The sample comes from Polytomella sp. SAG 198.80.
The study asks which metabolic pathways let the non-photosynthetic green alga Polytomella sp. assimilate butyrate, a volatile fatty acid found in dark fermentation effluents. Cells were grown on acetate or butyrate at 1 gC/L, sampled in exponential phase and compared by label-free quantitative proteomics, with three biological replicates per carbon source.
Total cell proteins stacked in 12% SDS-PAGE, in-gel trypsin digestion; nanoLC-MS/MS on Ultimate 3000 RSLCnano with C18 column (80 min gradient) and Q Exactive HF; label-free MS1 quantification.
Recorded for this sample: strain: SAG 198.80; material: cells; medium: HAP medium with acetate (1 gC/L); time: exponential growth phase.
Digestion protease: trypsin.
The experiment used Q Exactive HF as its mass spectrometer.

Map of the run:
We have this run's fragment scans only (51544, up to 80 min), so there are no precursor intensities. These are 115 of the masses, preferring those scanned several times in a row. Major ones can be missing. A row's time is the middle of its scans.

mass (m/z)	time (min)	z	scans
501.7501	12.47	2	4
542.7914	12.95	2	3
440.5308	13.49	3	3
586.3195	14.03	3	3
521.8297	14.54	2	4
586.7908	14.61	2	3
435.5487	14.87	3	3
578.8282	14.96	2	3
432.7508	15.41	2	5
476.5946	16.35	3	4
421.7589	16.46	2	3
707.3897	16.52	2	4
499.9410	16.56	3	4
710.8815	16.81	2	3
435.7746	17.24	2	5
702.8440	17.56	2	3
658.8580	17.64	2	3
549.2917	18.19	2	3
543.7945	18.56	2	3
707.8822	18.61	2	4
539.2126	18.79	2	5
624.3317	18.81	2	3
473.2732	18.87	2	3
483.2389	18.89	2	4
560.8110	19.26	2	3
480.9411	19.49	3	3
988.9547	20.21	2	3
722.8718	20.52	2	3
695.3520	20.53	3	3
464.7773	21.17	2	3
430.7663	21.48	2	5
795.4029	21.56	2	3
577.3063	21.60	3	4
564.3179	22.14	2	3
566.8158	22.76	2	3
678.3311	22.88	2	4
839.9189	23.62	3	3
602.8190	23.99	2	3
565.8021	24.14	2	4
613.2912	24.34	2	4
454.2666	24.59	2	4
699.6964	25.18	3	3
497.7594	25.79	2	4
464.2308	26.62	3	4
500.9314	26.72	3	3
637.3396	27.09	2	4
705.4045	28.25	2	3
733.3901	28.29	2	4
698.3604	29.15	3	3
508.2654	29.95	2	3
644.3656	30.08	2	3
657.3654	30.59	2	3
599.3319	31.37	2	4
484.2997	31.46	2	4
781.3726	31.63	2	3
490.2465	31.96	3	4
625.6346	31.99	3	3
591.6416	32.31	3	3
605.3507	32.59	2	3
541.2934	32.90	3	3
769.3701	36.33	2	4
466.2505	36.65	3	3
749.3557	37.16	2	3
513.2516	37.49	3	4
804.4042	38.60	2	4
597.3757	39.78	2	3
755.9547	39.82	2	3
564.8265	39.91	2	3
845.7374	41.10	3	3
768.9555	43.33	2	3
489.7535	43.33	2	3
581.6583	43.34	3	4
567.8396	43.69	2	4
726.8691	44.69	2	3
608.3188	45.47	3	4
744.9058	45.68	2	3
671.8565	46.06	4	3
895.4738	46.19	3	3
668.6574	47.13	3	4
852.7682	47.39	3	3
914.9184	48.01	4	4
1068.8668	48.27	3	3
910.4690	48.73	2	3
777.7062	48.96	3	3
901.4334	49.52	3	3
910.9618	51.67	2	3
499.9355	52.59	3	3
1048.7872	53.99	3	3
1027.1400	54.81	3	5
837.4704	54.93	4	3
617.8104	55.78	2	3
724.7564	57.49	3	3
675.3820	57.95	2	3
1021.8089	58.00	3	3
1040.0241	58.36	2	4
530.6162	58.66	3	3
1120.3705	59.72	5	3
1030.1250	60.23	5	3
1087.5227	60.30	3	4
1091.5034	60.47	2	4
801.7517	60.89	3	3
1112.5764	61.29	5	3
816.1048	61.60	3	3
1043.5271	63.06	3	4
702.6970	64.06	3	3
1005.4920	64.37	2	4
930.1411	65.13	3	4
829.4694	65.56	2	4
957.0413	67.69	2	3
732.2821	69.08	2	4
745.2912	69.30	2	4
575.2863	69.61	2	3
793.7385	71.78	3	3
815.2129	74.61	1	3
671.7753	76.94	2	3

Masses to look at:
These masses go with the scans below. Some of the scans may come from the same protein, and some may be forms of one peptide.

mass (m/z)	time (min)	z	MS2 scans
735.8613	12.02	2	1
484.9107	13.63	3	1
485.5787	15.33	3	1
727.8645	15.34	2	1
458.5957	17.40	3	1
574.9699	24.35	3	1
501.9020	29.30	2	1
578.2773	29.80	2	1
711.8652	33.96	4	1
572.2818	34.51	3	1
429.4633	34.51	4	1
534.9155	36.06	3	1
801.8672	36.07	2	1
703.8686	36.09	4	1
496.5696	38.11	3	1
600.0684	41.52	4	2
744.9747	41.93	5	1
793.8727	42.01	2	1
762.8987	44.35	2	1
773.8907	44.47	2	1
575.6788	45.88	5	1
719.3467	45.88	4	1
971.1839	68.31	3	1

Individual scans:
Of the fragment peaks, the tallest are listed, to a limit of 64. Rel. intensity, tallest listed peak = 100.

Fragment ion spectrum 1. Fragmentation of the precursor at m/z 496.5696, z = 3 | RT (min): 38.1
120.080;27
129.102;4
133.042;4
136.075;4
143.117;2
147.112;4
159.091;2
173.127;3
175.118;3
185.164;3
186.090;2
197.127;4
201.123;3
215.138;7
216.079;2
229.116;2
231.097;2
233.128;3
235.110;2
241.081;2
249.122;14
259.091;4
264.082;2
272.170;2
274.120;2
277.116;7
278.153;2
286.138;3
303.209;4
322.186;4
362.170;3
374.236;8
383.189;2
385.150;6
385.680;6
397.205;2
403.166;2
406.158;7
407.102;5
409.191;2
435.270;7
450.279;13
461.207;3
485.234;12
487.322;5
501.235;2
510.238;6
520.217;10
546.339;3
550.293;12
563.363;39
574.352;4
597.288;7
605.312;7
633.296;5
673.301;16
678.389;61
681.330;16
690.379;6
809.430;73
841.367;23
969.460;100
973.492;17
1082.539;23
Annotated peaks: 147.112 y1 +K, 303.209 y2 +R, 450.279 y3 +F, 563.363 y4 +L, 678.389 y5 +D, 809.430 y6 +M, 969.460 y7 +C[Carbamidomethyl], 485.234 y7^2, 1082.539 y8 +L, 277.116 b2 +FE, 406.158 b3 +E, 129.102 y1-H2O, 546.339 y4-NH3, 597.288 y9-H2O^2, 501.235 b4-H2O, 249.122 a2, 201.123 int. DL-CO, 229.116 int. DL, 231.097 int. EE-CO, 241.081 int. EE-H2O, 259.091 int. EE, 274.120 int. LC[Carbamidomethyl], 407.102 int. C[Carbamidomethyl]MD, 120.080 Imm-F, 133.042 Imm-C(cam)
Possible sequences:
1. FEELC[Carbamidomethyl]MDLFRK: near certain, 99%
Source protein: Heat shock protein 70 (PPAR00522_LOCUS20718, A0A7S0YS78, Polytomella parva)

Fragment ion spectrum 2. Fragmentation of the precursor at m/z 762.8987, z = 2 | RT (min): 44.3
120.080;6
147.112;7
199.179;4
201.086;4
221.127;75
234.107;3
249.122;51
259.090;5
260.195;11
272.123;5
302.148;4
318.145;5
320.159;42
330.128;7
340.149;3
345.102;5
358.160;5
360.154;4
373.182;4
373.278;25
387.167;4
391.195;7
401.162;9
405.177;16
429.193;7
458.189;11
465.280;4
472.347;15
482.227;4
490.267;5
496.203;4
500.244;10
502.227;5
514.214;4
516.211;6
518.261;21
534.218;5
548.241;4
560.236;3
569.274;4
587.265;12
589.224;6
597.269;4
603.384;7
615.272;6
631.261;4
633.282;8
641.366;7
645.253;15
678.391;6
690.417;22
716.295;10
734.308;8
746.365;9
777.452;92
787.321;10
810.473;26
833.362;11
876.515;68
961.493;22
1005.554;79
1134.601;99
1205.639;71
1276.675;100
Annotated peaks: 147.112 y1 +K, 260.195 y2 +I, 373.278 y3 +L, 472.347 y4 +V, 603.384 y5 +M, 690.417 y6 +S, 777.452 y7 +S, 876.515 y8 +V, 1005.554 y9 +E, 1134.601 y10 +E, 1205.639 y11 +A, 1276.675 y12 +A, 249.122 b2 +TF, 320.159 b3 +A, 391.195 b4 +A, 302.148 b3-H2O, 373.182 b4-H2O, 502.227 b5-H2O, 221.127 a2, 201.086 int. AE, 259.090 int. EE, 272.123 int. AAE, 318.145 int. SMV, 330.128 int. AEE, 340.149 int. EEV-H2O, 358.160 int. EEV, 401.162 int. AAEE, 405.177 int. VSSM, 429.193 int. AEEV, 120.080 Imm-F
Possible sequences:
1. TFAAEEVSSMVLIK: near certain, 99%
Source protein: Heat shock protein 70 (PPAR00522_LOCUS20718, A0A7S0YS78, Polytomella parva)

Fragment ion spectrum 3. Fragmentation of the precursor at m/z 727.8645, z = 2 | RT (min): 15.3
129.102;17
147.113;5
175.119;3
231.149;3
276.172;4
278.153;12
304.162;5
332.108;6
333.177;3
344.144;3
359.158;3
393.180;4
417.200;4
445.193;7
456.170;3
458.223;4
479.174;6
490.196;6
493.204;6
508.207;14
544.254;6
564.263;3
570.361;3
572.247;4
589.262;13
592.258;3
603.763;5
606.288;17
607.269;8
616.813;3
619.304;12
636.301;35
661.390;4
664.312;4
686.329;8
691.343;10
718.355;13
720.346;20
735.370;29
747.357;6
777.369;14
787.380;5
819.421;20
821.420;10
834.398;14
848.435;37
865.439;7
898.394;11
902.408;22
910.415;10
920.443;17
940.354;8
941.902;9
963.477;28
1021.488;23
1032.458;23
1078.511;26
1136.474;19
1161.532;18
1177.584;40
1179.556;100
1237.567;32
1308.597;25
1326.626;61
Annotated peaks: 147.113 y1 +K, 278.153 y2 +M, 393.180 y3 +D, 508.207 y4 +D, 636.301 y5 +K, 735.370 y6 +V, 963.477 y8 +DI, 1078.511 y9 +D, 1179.556 y10 +T, 1326.626 y11 +F, 276.172 b2 +KF, 607.269 b5 +TDD, 720.346 b6 +I, 819.421 b7 +V, 1177.584 b10 +KDD, 1308.597 b11 +M, 129.102 y1-H2O, 490.196 y4-H2O, 1161.532 y10-H2O, 589.262 b5-H2O, 332.108 int. TDD, 344.144 int. DDI, 359.158 int. KDD, 445.193 int. TDDI, 458.223 int. VKDD, 479.174 int. FTDD
Possible sequences:
1. KFTDDIVKDDMK: near certain, 99%
Source protein: Heat shock protein 70 (PPAR00522_LOCUS20718, A0A7S0YS78, Polytomella parva)

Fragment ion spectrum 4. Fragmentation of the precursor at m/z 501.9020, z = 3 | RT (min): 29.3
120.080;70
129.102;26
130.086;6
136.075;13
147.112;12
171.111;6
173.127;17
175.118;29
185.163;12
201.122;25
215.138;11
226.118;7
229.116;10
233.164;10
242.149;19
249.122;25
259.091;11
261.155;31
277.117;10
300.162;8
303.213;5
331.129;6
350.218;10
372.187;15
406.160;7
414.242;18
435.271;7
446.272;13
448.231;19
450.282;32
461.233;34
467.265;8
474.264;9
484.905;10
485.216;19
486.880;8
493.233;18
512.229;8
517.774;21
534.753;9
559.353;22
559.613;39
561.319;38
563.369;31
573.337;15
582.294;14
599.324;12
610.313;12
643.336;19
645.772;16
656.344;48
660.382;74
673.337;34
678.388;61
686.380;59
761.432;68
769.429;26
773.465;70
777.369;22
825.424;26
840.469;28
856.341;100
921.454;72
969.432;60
Relative to scan 1, this peptide measures about 16.00 Da heavier. Recurring here: that scan's b2, b3, y1, y2, y3, y4 and y5. Shifted by that mass, divided by the ion's charge: that scan's y6 to 825.424, y7^2 to 493.233.
Annotated peaks: 147.112 y1 +K, 303.213 y2 +R, 450.282 y3 +F, 563.369 y4 +L, 678.388 y5 +D, 825.424 y6 +M[Oxidation], 493.233 y7^2 +C[Carbamidomethyl], 277.117 b2 +FE, 406.160 b3 +E, 129.102 y1-H2O, 130.086 y1-NH3, 660.382 y5-H2O, 761.432 y6-CH4SO, 921.454 y7-CH4SO, 461.233 y7-CH4SO^2, 249.122 a2, 120.080 Imm-F
Possible sequences:
1. FEELC[Carbamidomethyl]M[Oxidation]DLFRK: near certain, 99%
Source protein: Heat shock protein 70 (PPAR00522_LOCUS20718, A0A7S0YS78, Polytomella parva)

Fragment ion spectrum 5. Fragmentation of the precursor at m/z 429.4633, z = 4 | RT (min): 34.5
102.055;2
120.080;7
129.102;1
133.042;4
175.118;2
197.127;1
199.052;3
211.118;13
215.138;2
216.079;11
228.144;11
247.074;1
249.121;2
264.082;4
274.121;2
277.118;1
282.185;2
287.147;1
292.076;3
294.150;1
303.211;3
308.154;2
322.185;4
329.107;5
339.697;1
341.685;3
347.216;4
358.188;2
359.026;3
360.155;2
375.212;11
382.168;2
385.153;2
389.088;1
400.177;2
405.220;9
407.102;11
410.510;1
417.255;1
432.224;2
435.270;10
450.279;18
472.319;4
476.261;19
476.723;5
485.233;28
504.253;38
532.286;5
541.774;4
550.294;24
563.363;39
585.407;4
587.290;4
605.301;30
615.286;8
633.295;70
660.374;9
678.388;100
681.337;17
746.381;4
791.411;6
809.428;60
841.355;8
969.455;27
Against scan 1, this peptide measures about 227.14 Da heavier. Shared peaks include that scan's y2, y3, y4, y5, y6, y7 and y7^2. Moved by the same mass: scan 1's b2 to 504.253 (b4 here), b3 to 633.295 (b5 here).
Annotated peaks: 303.211 y2 +RK, 450.279 y3 +F, 563.363 y4 +L, 282.185 y4^2, 678.388 y5 +D, 339.697 y5^2, 809.428 y6 +M, 405.220 y6^2, 969.455 y7 +C[Carbamidomethyl], 485.233 y7^2, 541.774 y8^2 +L, 228.144 b2 +AR, 375.212 b3 +F, 504.253 b4 +E, 633.295 b5 +E, 746.381 b6 +L, 129.102 y1-H2O, 660.374 y5-H2O, 791.411 y6-H2O, 476.723 y7-NH3^2, 211.118 b2-NH3, 358.188 b3-NH3, 615.286 b5-H2O, 347.216 a3, 476.261 a4, 605.301 a5, 247.074 int. MD, 249.121 int. FE-CO, 264.082 int. C[Carbamidomethyl]M-CO, 274.121 int. LC[Carbamidomethyl], 277.118 int. FE, 292.076 int. C[Carbamidomethyl]M, 360.155 int. MDL, 407.102 int. C[Carbamidomethyl]MD, 417.255 int. LFR, 532.286 int. DLFR, 102.055 Imm-E, 120.080 Imm-F, 133.042 Imm-C(cam)
Possible sequences:
1. ARFEELC[Carbamidomethyl]MDLFRK: near certain, 99%
Source protein: Heat shock protein 70 (PPAR00522_LOCUS20718, A0A7S0YS78, Polytomella parva)

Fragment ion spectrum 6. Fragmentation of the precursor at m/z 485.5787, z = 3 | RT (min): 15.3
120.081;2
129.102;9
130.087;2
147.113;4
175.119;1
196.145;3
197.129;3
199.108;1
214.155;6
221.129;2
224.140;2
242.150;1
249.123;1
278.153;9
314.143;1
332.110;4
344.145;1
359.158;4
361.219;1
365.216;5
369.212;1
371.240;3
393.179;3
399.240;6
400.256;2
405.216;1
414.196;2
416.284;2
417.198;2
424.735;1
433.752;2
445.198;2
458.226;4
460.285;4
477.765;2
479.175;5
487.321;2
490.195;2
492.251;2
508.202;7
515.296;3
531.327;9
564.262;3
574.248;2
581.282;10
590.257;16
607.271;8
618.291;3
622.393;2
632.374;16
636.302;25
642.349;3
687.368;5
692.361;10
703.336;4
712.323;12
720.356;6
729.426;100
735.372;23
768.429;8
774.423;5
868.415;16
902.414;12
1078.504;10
Same neutral mass as scan 3, at another charge and at about the same time. Shared peaks include scan 3's b6, y1, y2, y3, y4, y5, y6 and y9.
Annotated peaks: 147.113 y1 +K, 278.153 y2 +M, 393.179 y3 +D, 508.202 y4 +D, 636.302 y5 +K, 735.372 y6 +V, 424.735 y7^2 +I, 1078.504 y9 +DD, 492.251 b4, 607.271 b5 +D, 720.356 b6 +I, 129.102 y1-H2O, 130.087 y1-NH3, 490.195 y4-H2O, 618.291 y5-H2O, 581.282 y10-H2O^2, 703.336 b6-NH3, 692.361 a6, 332.110 int. TDD, 344.145 int. DDI, 359.158 int. KDD, 458.226 int. VKDD, 479.175 int. FTDD, 120.081 Imm-F
Possible sequences:
1. KFTDDIVKDDMK: near certain, 99%
Source protein: Heat shock protein 70 (PPAR00522_LOCUS20718, A0A7S0YS78, Polytomella parva)

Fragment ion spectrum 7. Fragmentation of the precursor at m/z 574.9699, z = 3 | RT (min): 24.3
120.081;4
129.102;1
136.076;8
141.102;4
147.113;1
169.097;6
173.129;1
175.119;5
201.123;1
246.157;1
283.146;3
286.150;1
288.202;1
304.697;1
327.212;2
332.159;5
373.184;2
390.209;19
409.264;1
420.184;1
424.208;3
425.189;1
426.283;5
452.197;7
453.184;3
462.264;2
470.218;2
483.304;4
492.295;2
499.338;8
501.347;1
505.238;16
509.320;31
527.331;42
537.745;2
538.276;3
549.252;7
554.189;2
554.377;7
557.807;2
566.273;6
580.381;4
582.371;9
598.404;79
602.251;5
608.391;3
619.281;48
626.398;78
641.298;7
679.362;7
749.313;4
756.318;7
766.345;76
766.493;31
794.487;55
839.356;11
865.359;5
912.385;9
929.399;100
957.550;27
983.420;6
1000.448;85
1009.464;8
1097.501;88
Annotated peaks: 175.119 y1 +R, 390.209 y3 +SQ, 505.238 y4 +D, 619.281 y5 +N, 766.345 y6 +F, 929.399 y7 +Y, 1000.448 y8 +A, 1097.501 y9 +P, 549.252 y9^2, 327.212 b3 +RAV, 426.283 b4 +V, 527.331 b5 +T, 626.398 b6 +V, 794.487 b8 +PA, 957.550 b9 +Y, 286.150 y2-NH3, 373.184 y3-NH3, 602.251 y5-NH3, 749.313 y6-NH3, 912.385 y7-NH3, 983.420 y8-NH3, 509.320 b5-H2O, 608.391 b6-H2O, 304.697 b6-H2O^2, 499.338 a5, 598.404 a6, 766.493 a8, 141.102 int. PA-CO, 169.097 int. PA, 173.129 int. VT-CO, 201.123 int. VT, 332.159 int. PAY, 120.081 Imm-F, 136.076 Imm-Y
Possible sequences:
1. RAVVTVPAYFNDSQR: near certain, 99%
Source protein: Heat shock protein 70 (PPAR00522_LOCUS20718, A0A7S0YS78, Polytomella parva)

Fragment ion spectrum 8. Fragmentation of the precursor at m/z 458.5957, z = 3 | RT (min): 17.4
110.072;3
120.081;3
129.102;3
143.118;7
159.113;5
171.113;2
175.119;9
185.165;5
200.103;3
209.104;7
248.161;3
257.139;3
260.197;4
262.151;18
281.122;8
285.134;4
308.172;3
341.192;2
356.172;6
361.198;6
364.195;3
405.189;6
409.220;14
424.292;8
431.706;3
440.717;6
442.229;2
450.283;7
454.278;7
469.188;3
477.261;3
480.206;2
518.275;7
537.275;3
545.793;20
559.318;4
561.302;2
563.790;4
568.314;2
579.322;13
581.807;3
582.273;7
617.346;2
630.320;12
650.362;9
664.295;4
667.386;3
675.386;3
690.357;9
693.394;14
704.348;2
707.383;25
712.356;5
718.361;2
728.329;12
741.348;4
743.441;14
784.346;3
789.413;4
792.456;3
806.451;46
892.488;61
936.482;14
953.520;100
Annotated peaks: 175.119 y1 +R, 450.283 y3 +FK, 579.322 y4 +E, 707.383 y5 +Q, 806.451 y6 +V, 953.520 y7 +F, 477.261 y7^2, 545.793 y8^2 +H, 364.195 y8^3, 667.386 b6, 690.357 y5-NH3, 936.482 y7-NH3, 537.275 y8-NH3^2, 185.165 a2, 143.118 int. VA-CO, 171.113 int. VA, 209.104 int. AH, 257.139 int. HF-CO, 285.134 int. HF, 308.172 int. VAH, 356.172 int. AHF, 110.072 Imm-H, 120.081 Imm-F
Possible sequences:
1. LVAHFVQEFKR: near certain, 99%
Source protein: Heat shock protein 70 (PPAR00522_LOCUS20718, A0A7S0YS78, Polytomella parva)

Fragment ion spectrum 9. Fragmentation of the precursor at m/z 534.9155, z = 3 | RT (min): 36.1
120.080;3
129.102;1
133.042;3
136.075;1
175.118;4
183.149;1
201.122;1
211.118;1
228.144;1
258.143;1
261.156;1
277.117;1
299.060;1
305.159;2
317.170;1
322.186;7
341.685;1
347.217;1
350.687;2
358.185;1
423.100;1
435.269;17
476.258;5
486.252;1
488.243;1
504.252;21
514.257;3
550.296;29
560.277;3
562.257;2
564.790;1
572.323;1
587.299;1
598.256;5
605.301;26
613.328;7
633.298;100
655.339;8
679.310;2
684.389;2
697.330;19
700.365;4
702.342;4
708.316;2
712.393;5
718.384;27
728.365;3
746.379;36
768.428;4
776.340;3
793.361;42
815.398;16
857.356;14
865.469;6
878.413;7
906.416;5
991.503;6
Against scan 5, the neutral mass is about 112.10 Da lighter. Recurring here: scan 5's b2, b4, b5 and b6. Shifted by that mass: that scan's y6 to 697.330 (y5 here), y7 to 857.356 (y6 here).
Annotated peaks: 175.118 y1 +R, 322.186 y2 +F, 435.269 y3 +L, 550.296 y4 +D, 697.330 y5 +M[Oxidation], 857.356 y6 +C[Carbamidomethyl], 228.144 b2 +AR, 504.252 b4 +FE, 633.298 b5 +E, 746.379 b6 +L, 906.416 b7 +C[Carbamidomethyl], 305.159 y2-NH3, 793.361 y6-CH4SO, 211.118 b2-NH3, 358.185 b3-NH3, 728.365 b6-H2O, 347.217 a3, 476.258 a4, 605.301 a5, 718.384 a6, 878.413 a7, 261.156 int. LF, 277.117 int. FE, 423.100 int. C[Carbamidomethyl]M[Oxidation]D, 562.257 int. RFEE, 120.080 Imm-F, 133.042 Imm-C(cam)
Possible sequences:
1. ARFEELC[Carbamidomethyl]M[Oxidation]DLFR: near certain, 99%
Source protein: Heat shock protein 70 (PPAR00522_LOCUS20718, A0A7S0YS78, Polytomella parva)

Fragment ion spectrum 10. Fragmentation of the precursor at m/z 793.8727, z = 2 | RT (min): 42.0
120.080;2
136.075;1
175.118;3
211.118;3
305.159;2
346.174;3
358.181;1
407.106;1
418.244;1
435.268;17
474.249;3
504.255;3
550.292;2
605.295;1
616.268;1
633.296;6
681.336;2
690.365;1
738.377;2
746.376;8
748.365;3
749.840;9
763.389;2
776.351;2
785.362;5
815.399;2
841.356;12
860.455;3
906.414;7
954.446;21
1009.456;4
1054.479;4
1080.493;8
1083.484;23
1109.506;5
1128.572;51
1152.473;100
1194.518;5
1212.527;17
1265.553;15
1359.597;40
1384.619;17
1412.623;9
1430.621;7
Compared with scan 9, the neutral mass is about 15.99 Da lighter. The peaks in common include scan 9's b4, b5, b6, b7, y1, y3 and y4. Moved by the same mass: that scan's y5 to 681.336, y6 to 841.356.
Annotated peaks: 175.118 y1 +R, 435.268 y3 +LF, 550.292 y4 +D, 681.336 y5 +M, 841.356 y6 +C[Carbamidomethyl], 954.446 y7 +L, 1083.484 y8 +E, 1212.527 y9 +E, 1359.597 y10 +F, 504.255 b4, 633.296 b5 +E, 746.376 b6 +L, 906.414 b7 +C[Carbamidomethyl], 1152.473 b9 +MD, 1265.553 b10 +L, 1412.623 b11 +F, 305.159 y2-NH3, 418.244 y3-NH3, 1194.518 y9-H2O, 749.840 y11-NH3^2, 211.118 b2-NH3, 358.181 b3-NH3, 616.268 b5-NH3, 1384.619 a11, 785.362 precursor-NH3^2, 120.080 Imm-F
Possible sequences:
1. ARFEELC[Carbamidomethyl]MDLFR: near certain, 99%
Source protein: Heat shock protein 70 (PPAR00522_LOCUS20718, A0A7S0YS78, Polytomella parva)

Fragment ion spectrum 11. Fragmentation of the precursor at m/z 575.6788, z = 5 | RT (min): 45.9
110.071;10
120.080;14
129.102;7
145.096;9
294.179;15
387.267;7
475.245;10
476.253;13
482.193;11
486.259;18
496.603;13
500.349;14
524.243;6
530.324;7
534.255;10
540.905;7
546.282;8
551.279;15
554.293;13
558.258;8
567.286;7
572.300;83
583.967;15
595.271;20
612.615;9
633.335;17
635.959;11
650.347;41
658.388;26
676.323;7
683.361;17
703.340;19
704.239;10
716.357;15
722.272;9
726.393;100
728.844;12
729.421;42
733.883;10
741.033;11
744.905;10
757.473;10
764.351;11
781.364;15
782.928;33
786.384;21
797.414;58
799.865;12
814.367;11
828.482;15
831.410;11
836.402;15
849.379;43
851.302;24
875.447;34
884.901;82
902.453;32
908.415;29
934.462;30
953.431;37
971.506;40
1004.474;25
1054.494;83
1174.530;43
Annotated peaks: 294.179 y2 +FK, 551.279 y4 +QE, 650.347 y5 +V, 797.414 y6 +F, 934.462 y7 +H, 496.603 y12^3, 875.447 y14^2 +FD, 583.967 y14^3, 1054.494 y18^2, 703.340 y18^3, 741.033 y19^3 +L, 129.102 y1-H2O, 534.255 y4-NH3, 145.096 a2, 110.071 Imm-H, 120.080 Imm-F
Possible sequences:
1. ATAGDTHLGGEDFDNRLVAHFVQEFK: very likely, 90%
Source protein: Heat shock protein 70 (PPAR00522_LOCUS20718, A0A7S0YS78, Polytomella parva)

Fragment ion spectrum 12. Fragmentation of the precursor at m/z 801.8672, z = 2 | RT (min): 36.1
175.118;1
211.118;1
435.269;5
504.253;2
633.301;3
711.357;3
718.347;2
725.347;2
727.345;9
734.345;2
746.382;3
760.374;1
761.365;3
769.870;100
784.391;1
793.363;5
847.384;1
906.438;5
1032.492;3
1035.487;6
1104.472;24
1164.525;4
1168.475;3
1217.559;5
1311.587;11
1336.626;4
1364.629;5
The same neutral mass as scan 9, at another charge and at about the same time. Recurring here: scan 9's b4, b5, b6, y1 and y3.
Annotated peaks: 175.118 y1 +R, 435.269 y3 +LF, 504.253 b4, 633.301 b5 +E, 746.382 b6 +L, 1168.475 b9 +C[Carbamidomethyl]M[Oxidation]D, 1035.487 y8-CH4SO, 1164.525 y9-CH4SO, 211.118 b2-NH3, 1104.472 b9-CH4SO, 1217.559 b10-CH4SO, 1364.629 b11-CH4SO, 769.870 precursor-CH4SO^2, 793.363 precursor-NH3^2
Possible sequences:
1. ARFEELC[Carbamidomethyl]M[Oxidation]DLFR: very likely, 90%
Source protein: Heat shock protein 70 (PPAR00522_LOCUS20718, A0A7S0YS78, Polytomella parva)

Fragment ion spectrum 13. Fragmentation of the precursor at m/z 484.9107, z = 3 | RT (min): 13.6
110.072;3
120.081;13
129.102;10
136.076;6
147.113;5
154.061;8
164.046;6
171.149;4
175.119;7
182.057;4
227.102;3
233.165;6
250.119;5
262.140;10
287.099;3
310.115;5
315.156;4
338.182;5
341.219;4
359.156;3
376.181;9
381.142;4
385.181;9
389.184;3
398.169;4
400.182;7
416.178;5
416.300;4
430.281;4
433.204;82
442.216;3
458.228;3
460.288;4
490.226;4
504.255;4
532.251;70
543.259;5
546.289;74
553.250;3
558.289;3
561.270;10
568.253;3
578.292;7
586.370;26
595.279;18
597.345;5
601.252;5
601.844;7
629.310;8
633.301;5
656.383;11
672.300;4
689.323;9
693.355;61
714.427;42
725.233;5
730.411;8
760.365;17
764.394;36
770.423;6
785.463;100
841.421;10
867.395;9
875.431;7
Annotated peaks: 147.113 y1 +K, 262.140 y2 +D, 376.181 y3 +N, 433.204 y4 +G, 546.289 y5 +I, 693.355 y6 +F, 764.394 y7 +A, 389.184 b3 +MKE, 561.270 b5 +TA, 689.323 b6 +Q, 760.365 b7 +A, 129.102 y1-H2O, 359.156 y3-NH3, 416.178 y4-NH3, 875.431 y8-NH3, 543.259 b5-H2O, 672.300 b6-NH3, 287.099 int. GND, 400.182 int. IGND, 120.081 Imm-F
Possible sequences:
1. MKETAQAFIGNDK: near certain, 99%
Source protein: Heat shock protein 70 (PPAR00522_LOCUS20718, A0A7S0YS78, Polytomella parva)

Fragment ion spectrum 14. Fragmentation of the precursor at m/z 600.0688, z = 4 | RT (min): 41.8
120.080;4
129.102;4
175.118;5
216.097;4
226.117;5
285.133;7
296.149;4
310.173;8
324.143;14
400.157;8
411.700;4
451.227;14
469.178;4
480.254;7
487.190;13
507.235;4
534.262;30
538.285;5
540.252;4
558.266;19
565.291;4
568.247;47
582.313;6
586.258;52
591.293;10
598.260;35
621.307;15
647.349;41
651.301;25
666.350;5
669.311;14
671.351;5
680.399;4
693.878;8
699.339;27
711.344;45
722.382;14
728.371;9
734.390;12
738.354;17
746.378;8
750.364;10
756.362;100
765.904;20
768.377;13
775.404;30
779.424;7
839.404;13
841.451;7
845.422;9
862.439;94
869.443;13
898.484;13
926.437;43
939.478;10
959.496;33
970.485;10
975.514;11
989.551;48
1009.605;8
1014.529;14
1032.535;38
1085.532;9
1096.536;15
Annotated peaks: 310.173 y2 +YK, 538.285 y4 +VE, 666.350 y5 +Q, 779.424 y6 +I, 989.551 y8 +PL, 693.878 y12^2, 722.382 y13^2 +G, 765.904 y14^2 +S, 324.143 b2 +HW, 669.311 b5 +PFT, 768.377 b6 +V, 129.102 y1-H2O, 651.301 b5-H2O, 750.364 b6-H2O, 296.149 a2, 120.080 Imm-F
Possible sequences:
1. HWPFTVVSGPGDKPLIQVEYK: near certain, 99%
Source protein: Heat shock protein 70 (PPAR00522_LOCUS20718, A0A7S0YS78, Polytomella parva)

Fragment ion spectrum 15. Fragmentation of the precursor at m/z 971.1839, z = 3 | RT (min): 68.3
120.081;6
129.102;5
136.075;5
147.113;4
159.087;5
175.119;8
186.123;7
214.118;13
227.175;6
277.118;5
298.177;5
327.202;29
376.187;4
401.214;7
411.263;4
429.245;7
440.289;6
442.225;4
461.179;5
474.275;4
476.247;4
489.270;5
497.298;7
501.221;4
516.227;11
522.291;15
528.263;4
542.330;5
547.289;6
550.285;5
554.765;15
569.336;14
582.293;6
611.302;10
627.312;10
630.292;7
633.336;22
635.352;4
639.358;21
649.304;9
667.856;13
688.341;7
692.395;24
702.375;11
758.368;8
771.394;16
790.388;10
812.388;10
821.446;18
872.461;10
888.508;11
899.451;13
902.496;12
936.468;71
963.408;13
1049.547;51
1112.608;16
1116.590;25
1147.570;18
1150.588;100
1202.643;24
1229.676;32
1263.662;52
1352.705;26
Annotated peaks: 147.113 y1 +K, 522.291 y4 +FEV, 692.395 y6 +GI, 821.446 y7 +E, 936.468 y8 +D, 1049.547 y9 +I, 1150.588 y10 +T, 1263.662 y11 +L, 214.118 b2 +NV, 327.202 b3 +L, 440.289 b4 +I, 702.375 b6 +FD, 129.102 y1-H2O, 569.336 b5-H2O, 186.123 a2, 227.175 int. LI, 277.118 int. FE, 376.187 int. IFD, 489.270 int. LIFD, 120.081 Imm-F
Possible sequences:
1. NVLIFDLGGGTFDVSLLTIDEGIFEVK: very likely, 90%
Source protein: Heat shock protein 70 (PPAR00522_LOCUS20718, A0A7S0YS78, Polytomella parva)

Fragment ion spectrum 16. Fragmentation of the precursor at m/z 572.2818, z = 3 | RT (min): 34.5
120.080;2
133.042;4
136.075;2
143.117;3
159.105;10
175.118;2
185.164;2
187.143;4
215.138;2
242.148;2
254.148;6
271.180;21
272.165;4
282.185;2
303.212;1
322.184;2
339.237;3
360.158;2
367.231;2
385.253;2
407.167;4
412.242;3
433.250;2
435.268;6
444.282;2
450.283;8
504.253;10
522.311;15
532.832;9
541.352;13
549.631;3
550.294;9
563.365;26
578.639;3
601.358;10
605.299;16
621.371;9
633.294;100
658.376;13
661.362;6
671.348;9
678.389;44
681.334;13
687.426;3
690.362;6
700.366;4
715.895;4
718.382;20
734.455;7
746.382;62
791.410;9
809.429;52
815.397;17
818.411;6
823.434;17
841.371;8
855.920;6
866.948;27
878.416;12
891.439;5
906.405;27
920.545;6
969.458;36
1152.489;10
The same neutral mass as scan 5, in a different charge state and at about the same time. The peaks in common include that scan's b6, y2, y3, y4, y4^2, y5, y6 and y7.
Annotated peaks: 303.212 y2 +RK, 450.283 y3 +F, 563.365 y4 +L, 282.185 y4^2, 678.389 y5 +D, 809.429 y6 +M, 969.458 y7 +C[Carbamidomethyl], 504.253 b4, 633.294 b5 +E, 746.382 b6 +L, 906.405 b7 +C[Carbamidomethyl], 433.250 y3-NH3, 661.362 y5-NH3, 605.299 a5, 718.382 a6, 878.416 a7, 360.158 int. MDL, 120.080 Imm-F, 133.042 Imm-C(cam)
Possible sequences:
1. ARFEELC[Carbamidomethyl]MDLFRK: near certain, 99%
Source protein: Heat shock protein 70 (PPAR00522_LOCUS20718, A0A7S0YS78, Polytomella parva)

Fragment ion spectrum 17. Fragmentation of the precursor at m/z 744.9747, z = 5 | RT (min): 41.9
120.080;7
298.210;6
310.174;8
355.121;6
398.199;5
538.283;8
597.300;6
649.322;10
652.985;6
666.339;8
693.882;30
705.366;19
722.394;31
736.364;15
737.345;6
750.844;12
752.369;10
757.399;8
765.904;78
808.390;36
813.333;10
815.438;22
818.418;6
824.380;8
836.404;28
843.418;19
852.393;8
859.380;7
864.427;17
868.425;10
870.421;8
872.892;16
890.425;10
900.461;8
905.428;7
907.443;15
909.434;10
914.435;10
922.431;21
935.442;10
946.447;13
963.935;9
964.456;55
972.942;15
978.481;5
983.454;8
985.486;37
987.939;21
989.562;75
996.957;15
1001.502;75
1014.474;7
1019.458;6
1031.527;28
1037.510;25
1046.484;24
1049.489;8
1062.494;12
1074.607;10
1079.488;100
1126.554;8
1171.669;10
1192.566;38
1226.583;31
Compared with scan 14, this peptide measures about 1323.59 Da heavier. The peaks in common include that scan's y2, y4, y5, y8, y12^2, y13^2 and y14^2.
Annotated peaks: 310.174 y2 +YK, 538.283 y4 +VE, 666.339 y5 +Q, 989.562 y8 +PLI, 693.882 y12^2, 722.394 y13^2 +G, 765.904 y14^2 +S, 815.438 y15^2 +V, 1049.489 b9, 824.380 b13^2, 872.892 b14^2 +P, 946.447 b15^2 +F, 996.957 b16^2 +T, 1046.484 b17^2 +V, 649.322 y5-NH3, 757.399 y14-NH3^2, 987.939 b16-H2O^2, 1037.510 b17-H2O^2, 398.199 int. PGDK, 120.080 Imm-F
Possible sequences:
1. FTDDIVKDDM[Oxidation]KHWPFTVVSGPGDKPLIQVEYK: very likely, 90%
Source protein: Heat shock protein 70 (PPAR00522_LOCUS20718, A0A7S0YS78, Polytomella parva)

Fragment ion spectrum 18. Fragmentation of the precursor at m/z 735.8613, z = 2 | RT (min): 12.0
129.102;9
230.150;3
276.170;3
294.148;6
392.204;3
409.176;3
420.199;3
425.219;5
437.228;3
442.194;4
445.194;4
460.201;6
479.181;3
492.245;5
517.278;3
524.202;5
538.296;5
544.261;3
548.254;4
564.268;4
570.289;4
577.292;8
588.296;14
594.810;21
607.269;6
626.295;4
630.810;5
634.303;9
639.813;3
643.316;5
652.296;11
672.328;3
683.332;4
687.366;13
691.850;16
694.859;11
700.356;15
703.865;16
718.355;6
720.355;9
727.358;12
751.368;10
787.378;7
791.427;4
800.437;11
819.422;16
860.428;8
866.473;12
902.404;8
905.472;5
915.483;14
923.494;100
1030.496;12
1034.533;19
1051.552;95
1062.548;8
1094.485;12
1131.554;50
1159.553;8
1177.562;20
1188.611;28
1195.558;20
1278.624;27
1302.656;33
Against scan 3, the neutral mass is about 15.99 Da heavier. The peaks in common include scan 3's b2, b5, b6, b7 and b10. Shifted by that mass: that scan's y2 to 294.148, y3 to 409.176, y4 to 524.202, y5 to 652.296, y6 to 751.368.
Annotated peaks: 294.148 y2 +M[Oxidation]K, 409.176 y3 +D, 524.202 y4 +D, 652.296 y5 +K, 751.368 y6 +V, 1094.485 y9 +DDI, 1195.558 y10 +T, 276.170 b2 +KF, 492.245 b4 +TD, 607.269 b5 +D, 720.355 b6 +I, 819.422 b7 +V, 1062.548 b9 +KD, 1177.562 b10 +D, 129.102 y1-H2O, 230.150 y2-CH4SO, 460.201 y4-CH4SO, 588.296 y5-CH4SO, 687.366 y6-CH4SO, 915.483 y8-CH4SO, 1131.554 y10-CH4SO, 1278.624 y11-CH4SO, 1159.553 b10-H2O, 791.427 a7, 703.865 precursor-CH4SO^2, 727.358 precursor-NH3^2
Possible sequences:
1. KFTDDIVKDDM[Oxidation]K: near certain, 99%
Source protein: Heat shock protein 70 (PPAR00522_LOCUS20718, A0A7S0YS78, Polytomella parva)

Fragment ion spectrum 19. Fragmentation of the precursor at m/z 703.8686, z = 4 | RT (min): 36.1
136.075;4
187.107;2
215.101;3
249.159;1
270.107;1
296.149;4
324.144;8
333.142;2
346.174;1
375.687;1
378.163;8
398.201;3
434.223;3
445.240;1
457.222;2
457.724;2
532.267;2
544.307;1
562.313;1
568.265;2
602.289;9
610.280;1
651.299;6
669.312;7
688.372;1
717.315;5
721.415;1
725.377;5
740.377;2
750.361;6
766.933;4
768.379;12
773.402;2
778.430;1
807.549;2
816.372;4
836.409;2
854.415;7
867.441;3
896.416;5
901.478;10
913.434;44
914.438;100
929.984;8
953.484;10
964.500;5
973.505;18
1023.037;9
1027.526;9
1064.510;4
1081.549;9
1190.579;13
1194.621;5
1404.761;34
Compared with scan 14, the neutral mass is about 415.20 Da heavier. The peaks in common include that scan's b2, b5 and b6. Moved by the same mass: that scan's y2 to 725.377 (y6 here), y4 to 953.484 (y8 here), y5 to 1081.549 (y9 here), y6 to 1194.621 (y10 here), y8 to 1404.761 (y12 here).
Annotated peaks: 434.223 y4, 562.313 y5 +K, 725.377 y6 +Y, 854.415 y7 +E, 953.484 y8 +V, 1081.549 y9 +Q, 1194.621 y10 +I, 1404.761 y12 +PL, 766.933 y13^2 +K, 901.478 y16^2 +PGD, 929.984 y17^2 +G, 973.505 y18^2 +S, 1023.037 y19^2 +V, 324.144 b2 +HW, 568.265 b4 +PF, 669.312 b5 +T, 768.379 b6 +V, 867.441 b7 +V, 544.307 y5-H2O, 836.409 y7-H2O, 1064.510 y9-NH3, 532.267 y9-H2O^2, 964.500 y18-H2O^2, 651.299 b5-H2O, 750.361 b6-H2O, 375.687 b6-H2O^2, 296.149 a2, 740.377 a6, 187.107 int. VS, 270.107 int. PGD, 346.174 int. PFT, 398.201 int. PGDK, 445.240 int. PFTV, 136.075 Imm-Y
Possible sequences:
1. HWPFTVVSGPGDKPLIQVEYKGETK: near certain, 99%
Source protein: Heat shock protein 70 (PPAR00522_LOCUS20718, A0A7S0YS78, Polytomella parva)

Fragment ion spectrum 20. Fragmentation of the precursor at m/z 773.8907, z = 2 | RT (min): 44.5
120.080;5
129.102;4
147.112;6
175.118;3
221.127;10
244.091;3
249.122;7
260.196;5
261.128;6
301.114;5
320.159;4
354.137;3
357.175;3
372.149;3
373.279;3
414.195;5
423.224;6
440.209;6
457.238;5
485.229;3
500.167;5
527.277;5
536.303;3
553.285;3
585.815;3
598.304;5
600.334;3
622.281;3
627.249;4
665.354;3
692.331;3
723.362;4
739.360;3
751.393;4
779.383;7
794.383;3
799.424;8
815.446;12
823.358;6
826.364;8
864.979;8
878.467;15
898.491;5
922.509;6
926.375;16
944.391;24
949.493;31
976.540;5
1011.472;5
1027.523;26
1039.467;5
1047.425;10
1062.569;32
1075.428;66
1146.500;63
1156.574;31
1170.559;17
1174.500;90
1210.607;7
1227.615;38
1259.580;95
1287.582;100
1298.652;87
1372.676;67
Annotated peaks: -
Possible sequences: no peptide assigned

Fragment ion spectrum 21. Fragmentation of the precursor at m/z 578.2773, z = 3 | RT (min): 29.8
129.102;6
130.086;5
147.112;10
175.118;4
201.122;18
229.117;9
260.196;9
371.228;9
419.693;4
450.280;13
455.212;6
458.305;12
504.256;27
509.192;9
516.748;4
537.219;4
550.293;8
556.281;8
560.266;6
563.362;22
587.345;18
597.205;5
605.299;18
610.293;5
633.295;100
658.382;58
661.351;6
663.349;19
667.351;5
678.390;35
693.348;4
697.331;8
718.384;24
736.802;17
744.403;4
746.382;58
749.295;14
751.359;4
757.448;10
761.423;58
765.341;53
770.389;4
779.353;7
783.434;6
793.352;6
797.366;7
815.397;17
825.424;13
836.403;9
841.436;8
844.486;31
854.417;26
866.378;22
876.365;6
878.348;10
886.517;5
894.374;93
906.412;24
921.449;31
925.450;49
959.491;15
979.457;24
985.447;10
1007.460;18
Annotated peaks: 147.112 y1 +K, 450.280 y3 +FR, 563.362 y4 +L, 678.390 y5 +D, 825.424 y6 +M[Oxidation], 985.447 y7 +C[Carbamidomethyl], 504.256 b4, 633.295 b5 +E, 746.382 b6 +L, 906.412 b7 +C[Carbamidomethyl], 129.102 y1-H2O, 130.086 y1-NH3, 761.423 y6-CH4SO, 605.299 a5, 718.384 a6, 556.281 precursor-CH4SO^3
Possible sequences:
1. ARFEELC[Carbamidomethyl]M[Oxidation]DLFRK picked at isotope +2: near certain, 99%
Source protein: Heat shock protein 70 (PPAR00522_LOCUS20718, A0A7S0YS78, Polytomella parva)

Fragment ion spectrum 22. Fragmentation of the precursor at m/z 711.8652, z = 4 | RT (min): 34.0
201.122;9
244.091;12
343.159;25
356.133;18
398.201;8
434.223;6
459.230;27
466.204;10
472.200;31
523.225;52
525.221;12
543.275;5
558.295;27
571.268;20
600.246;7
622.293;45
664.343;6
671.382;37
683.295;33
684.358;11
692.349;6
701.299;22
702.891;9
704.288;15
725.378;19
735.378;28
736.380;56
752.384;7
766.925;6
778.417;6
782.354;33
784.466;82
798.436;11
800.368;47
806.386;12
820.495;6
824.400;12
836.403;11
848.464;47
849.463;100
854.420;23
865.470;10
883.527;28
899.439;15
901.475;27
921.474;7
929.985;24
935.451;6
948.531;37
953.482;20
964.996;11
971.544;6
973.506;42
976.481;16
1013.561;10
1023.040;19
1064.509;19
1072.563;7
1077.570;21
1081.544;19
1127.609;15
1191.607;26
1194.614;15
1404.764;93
Relative to scan 19, this peptide measures about 31.99 Da heavier. Shared peaks include that scan's y9, y10, y12, y13^2, y16^2, y17^2, y18^2 and y19^2. Moved by the same mass: scan 19's b2 to 356.133, b4 to 600.246, b5 to 701.299, b6 to 800.368, b7 to 899.439.
Annotated peaks: 434.223 y4, 725.378 y6 +YK, 854.420 y7 +E, 953.482 y8 +V, 1081.544 y9 +Q, 1194.614 y10 +I, 1404.764 y12 +PL, 702.891 y12^2, 766.925 y13^2 +K, 901.475 y16^2 +PGD, 929.985 y17^2 +G, 973.506 y18^2 +S, 1023.040 y19^2 +V, 1072.563 y20^2 +V, 356.133 b2 +HW[Dioxidation], 600.246 b4 +PF, 701.299 b5 +T, 800.368 b6 +V, 899.439 b7 +V, 664.343 b18^3, 836.403 y7-H2O, 1064.509 y9-NH3, 921.474 y17-NH3^2, 964.996 y18-NH3^2, 683.295 b5-H2O, 782.354 b6-H2O, 398.201 int. PGDK
Possible sequences:
1. HW[Dioxidation]PFTVVSGPGDKPLIQVEYKGETK: very likely, 90%
Source protein: Heat shock protein 70 (PPAR00522_LOCUS20718, A0A7S0YS78, Polytomella parva)

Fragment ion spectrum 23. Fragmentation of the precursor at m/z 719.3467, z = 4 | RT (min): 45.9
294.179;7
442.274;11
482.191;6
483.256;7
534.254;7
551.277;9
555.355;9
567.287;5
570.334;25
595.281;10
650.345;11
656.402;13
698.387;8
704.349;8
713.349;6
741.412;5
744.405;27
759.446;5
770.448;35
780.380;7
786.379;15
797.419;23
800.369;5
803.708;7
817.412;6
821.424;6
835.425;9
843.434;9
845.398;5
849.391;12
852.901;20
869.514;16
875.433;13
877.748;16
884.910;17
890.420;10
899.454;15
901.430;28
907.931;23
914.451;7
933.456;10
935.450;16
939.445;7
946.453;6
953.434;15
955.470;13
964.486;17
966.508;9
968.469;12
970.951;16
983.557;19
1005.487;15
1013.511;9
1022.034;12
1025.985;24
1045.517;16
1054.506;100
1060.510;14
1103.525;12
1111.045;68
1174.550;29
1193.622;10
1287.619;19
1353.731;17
Same neutral mass as scan 11, at another charge and at about the same time. Recurring here: scan 11's y2, y4, y5, y6 and y18^2.
Annotated peaks: 294.179 y2 +FK, 551.277 y4 +QE, 650.345 y5 +V, 797.419 y6 +F, 744.405 y12^2, 1025.985 y17^2, 1054.506 y18^2 +G, 1111.045 y19^2 +L, 1287.619 y22^2 +DTH, 877.748 y23^3 +G, 901.430 y24^3 +A, 970.951 b19^2, 534.254 y4-NH3, 780.380 y6-NH3, 1045.517 y18-H2O^2
Possible sequences:
1. ATAGDTHLGGEDFDNRLVAHFVQEFK: near certain, 99%
Source protein: Heat shock protein 70 (PPAR00522_LOCUS20718, A0A7S0YS78, Polytomella parva)

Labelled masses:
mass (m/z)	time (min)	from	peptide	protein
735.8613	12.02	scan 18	KFTDDIVKDDM[Oxidation]K	Heat shock protein 70 (A0A7S0YS78)
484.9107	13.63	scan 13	MKETAQAFIGNDK	Heat shock protein 70 (A0A7S0YS78)
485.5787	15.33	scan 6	KFTDDIVKDDMK	Heat shock protein 70 (A0A7S0YS78)
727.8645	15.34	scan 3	KFTDDIVKDDMK	Heat shock protein 70 (A0A7S0YS78)
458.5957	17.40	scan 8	LVAHFVQEFKR	Heat shock protein 70 (A0A7S0YS78)
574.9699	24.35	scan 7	RAVVTVPAYFNDSQR	Heat shock protein 70 (A0A7S0YS78)
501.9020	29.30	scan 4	FEELC[Carbamidomethyl]M[Oxidation]DLFRK	Heat shock protein 70 (A0A7S0YS78)
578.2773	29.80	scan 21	ARFEELC[Carbamidomethyl]M[Oxidation]DLFRK picked at isotope +2	Heat shock protein 70 (A0A7S0YS78)
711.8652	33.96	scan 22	HW[Dioxidation]PFTVVSGPGDKPLIQVEYKGETK	Heat shock protein 70 (A0A7S0YS78)
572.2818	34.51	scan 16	ARFEELC[Carbamidomethyl]MDLFRK	Heat shock protein 70 (A0A7S0YS78)
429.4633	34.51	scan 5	ARFEELC[Carbamidomethyl]MDLFRK	Heat shock protein 70 (A0A7S0YS78)
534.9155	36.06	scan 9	ARFEELC[Carbamidomethyl]M[Oxidation]DLFR	Heat shock protein 70 (A0A7S0YS78)
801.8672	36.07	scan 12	ARFEELC[Carbamidomethyl]M[Oxidation]DLFR	Heat shock protein 70 (A0A7S0YS78)
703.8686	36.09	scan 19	HWPFTVVSGPGDKPLIQVEYKGETK	Heat shock protein 70 (A0A7S0YS78)
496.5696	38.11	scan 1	FEELC[Carbamidomethyl]MDLFRK	Heat shock protein 70 (A0A7S0YS78)
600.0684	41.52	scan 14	HWPFTVVSGPGDKPLIQVEYK	Heat shock protein 70 (A0A7S0YS78)
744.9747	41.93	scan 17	FTDDIVKDDM[Oxidation]KHWPFTVVSGPGDKPLIQVEYK	Heat shock protein 70 (A0A7S0YS78)
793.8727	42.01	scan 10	ARFEELC[Carbamidomethyl]MDLFR	Heat shock protein 70 (A0A7S0YS78)
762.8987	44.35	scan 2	TFAAEEVSSMVLIK	Heat shock protein 70 (A0A7S0YS78)
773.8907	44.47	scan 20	unlabelled	-
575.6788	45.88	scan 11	ATAGDTHLGGEDFDNRLVAHFVQEFK	Heat shock protein 70 (A0A7S0YS78)
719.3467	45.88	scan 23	ATAGDTHLGGEDFDNRLVAHFVQEFK	Heat shock protein 70 (A0A7S0YS78)
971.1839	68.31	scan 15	NVLIFDLGGGTFDVSLLTIDEGIFEVK	Heat shock protein 70 (A0A7S0YS78)

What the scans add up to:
- Scans 1, 2, 3, 4, 5, 6, 7, 8, 9, 10, 11, 12, 13, 14, 15, 16, 17, 18, 19, 21, 22 and 23: 13 peptides of Heat shock protein 70 (PPAR00522_LOCUS20718, A0A7S0YS78, Polytomella parva). These scans cover residues 78-141, 145-159, 200-253 and 306-318 of its 645 residues.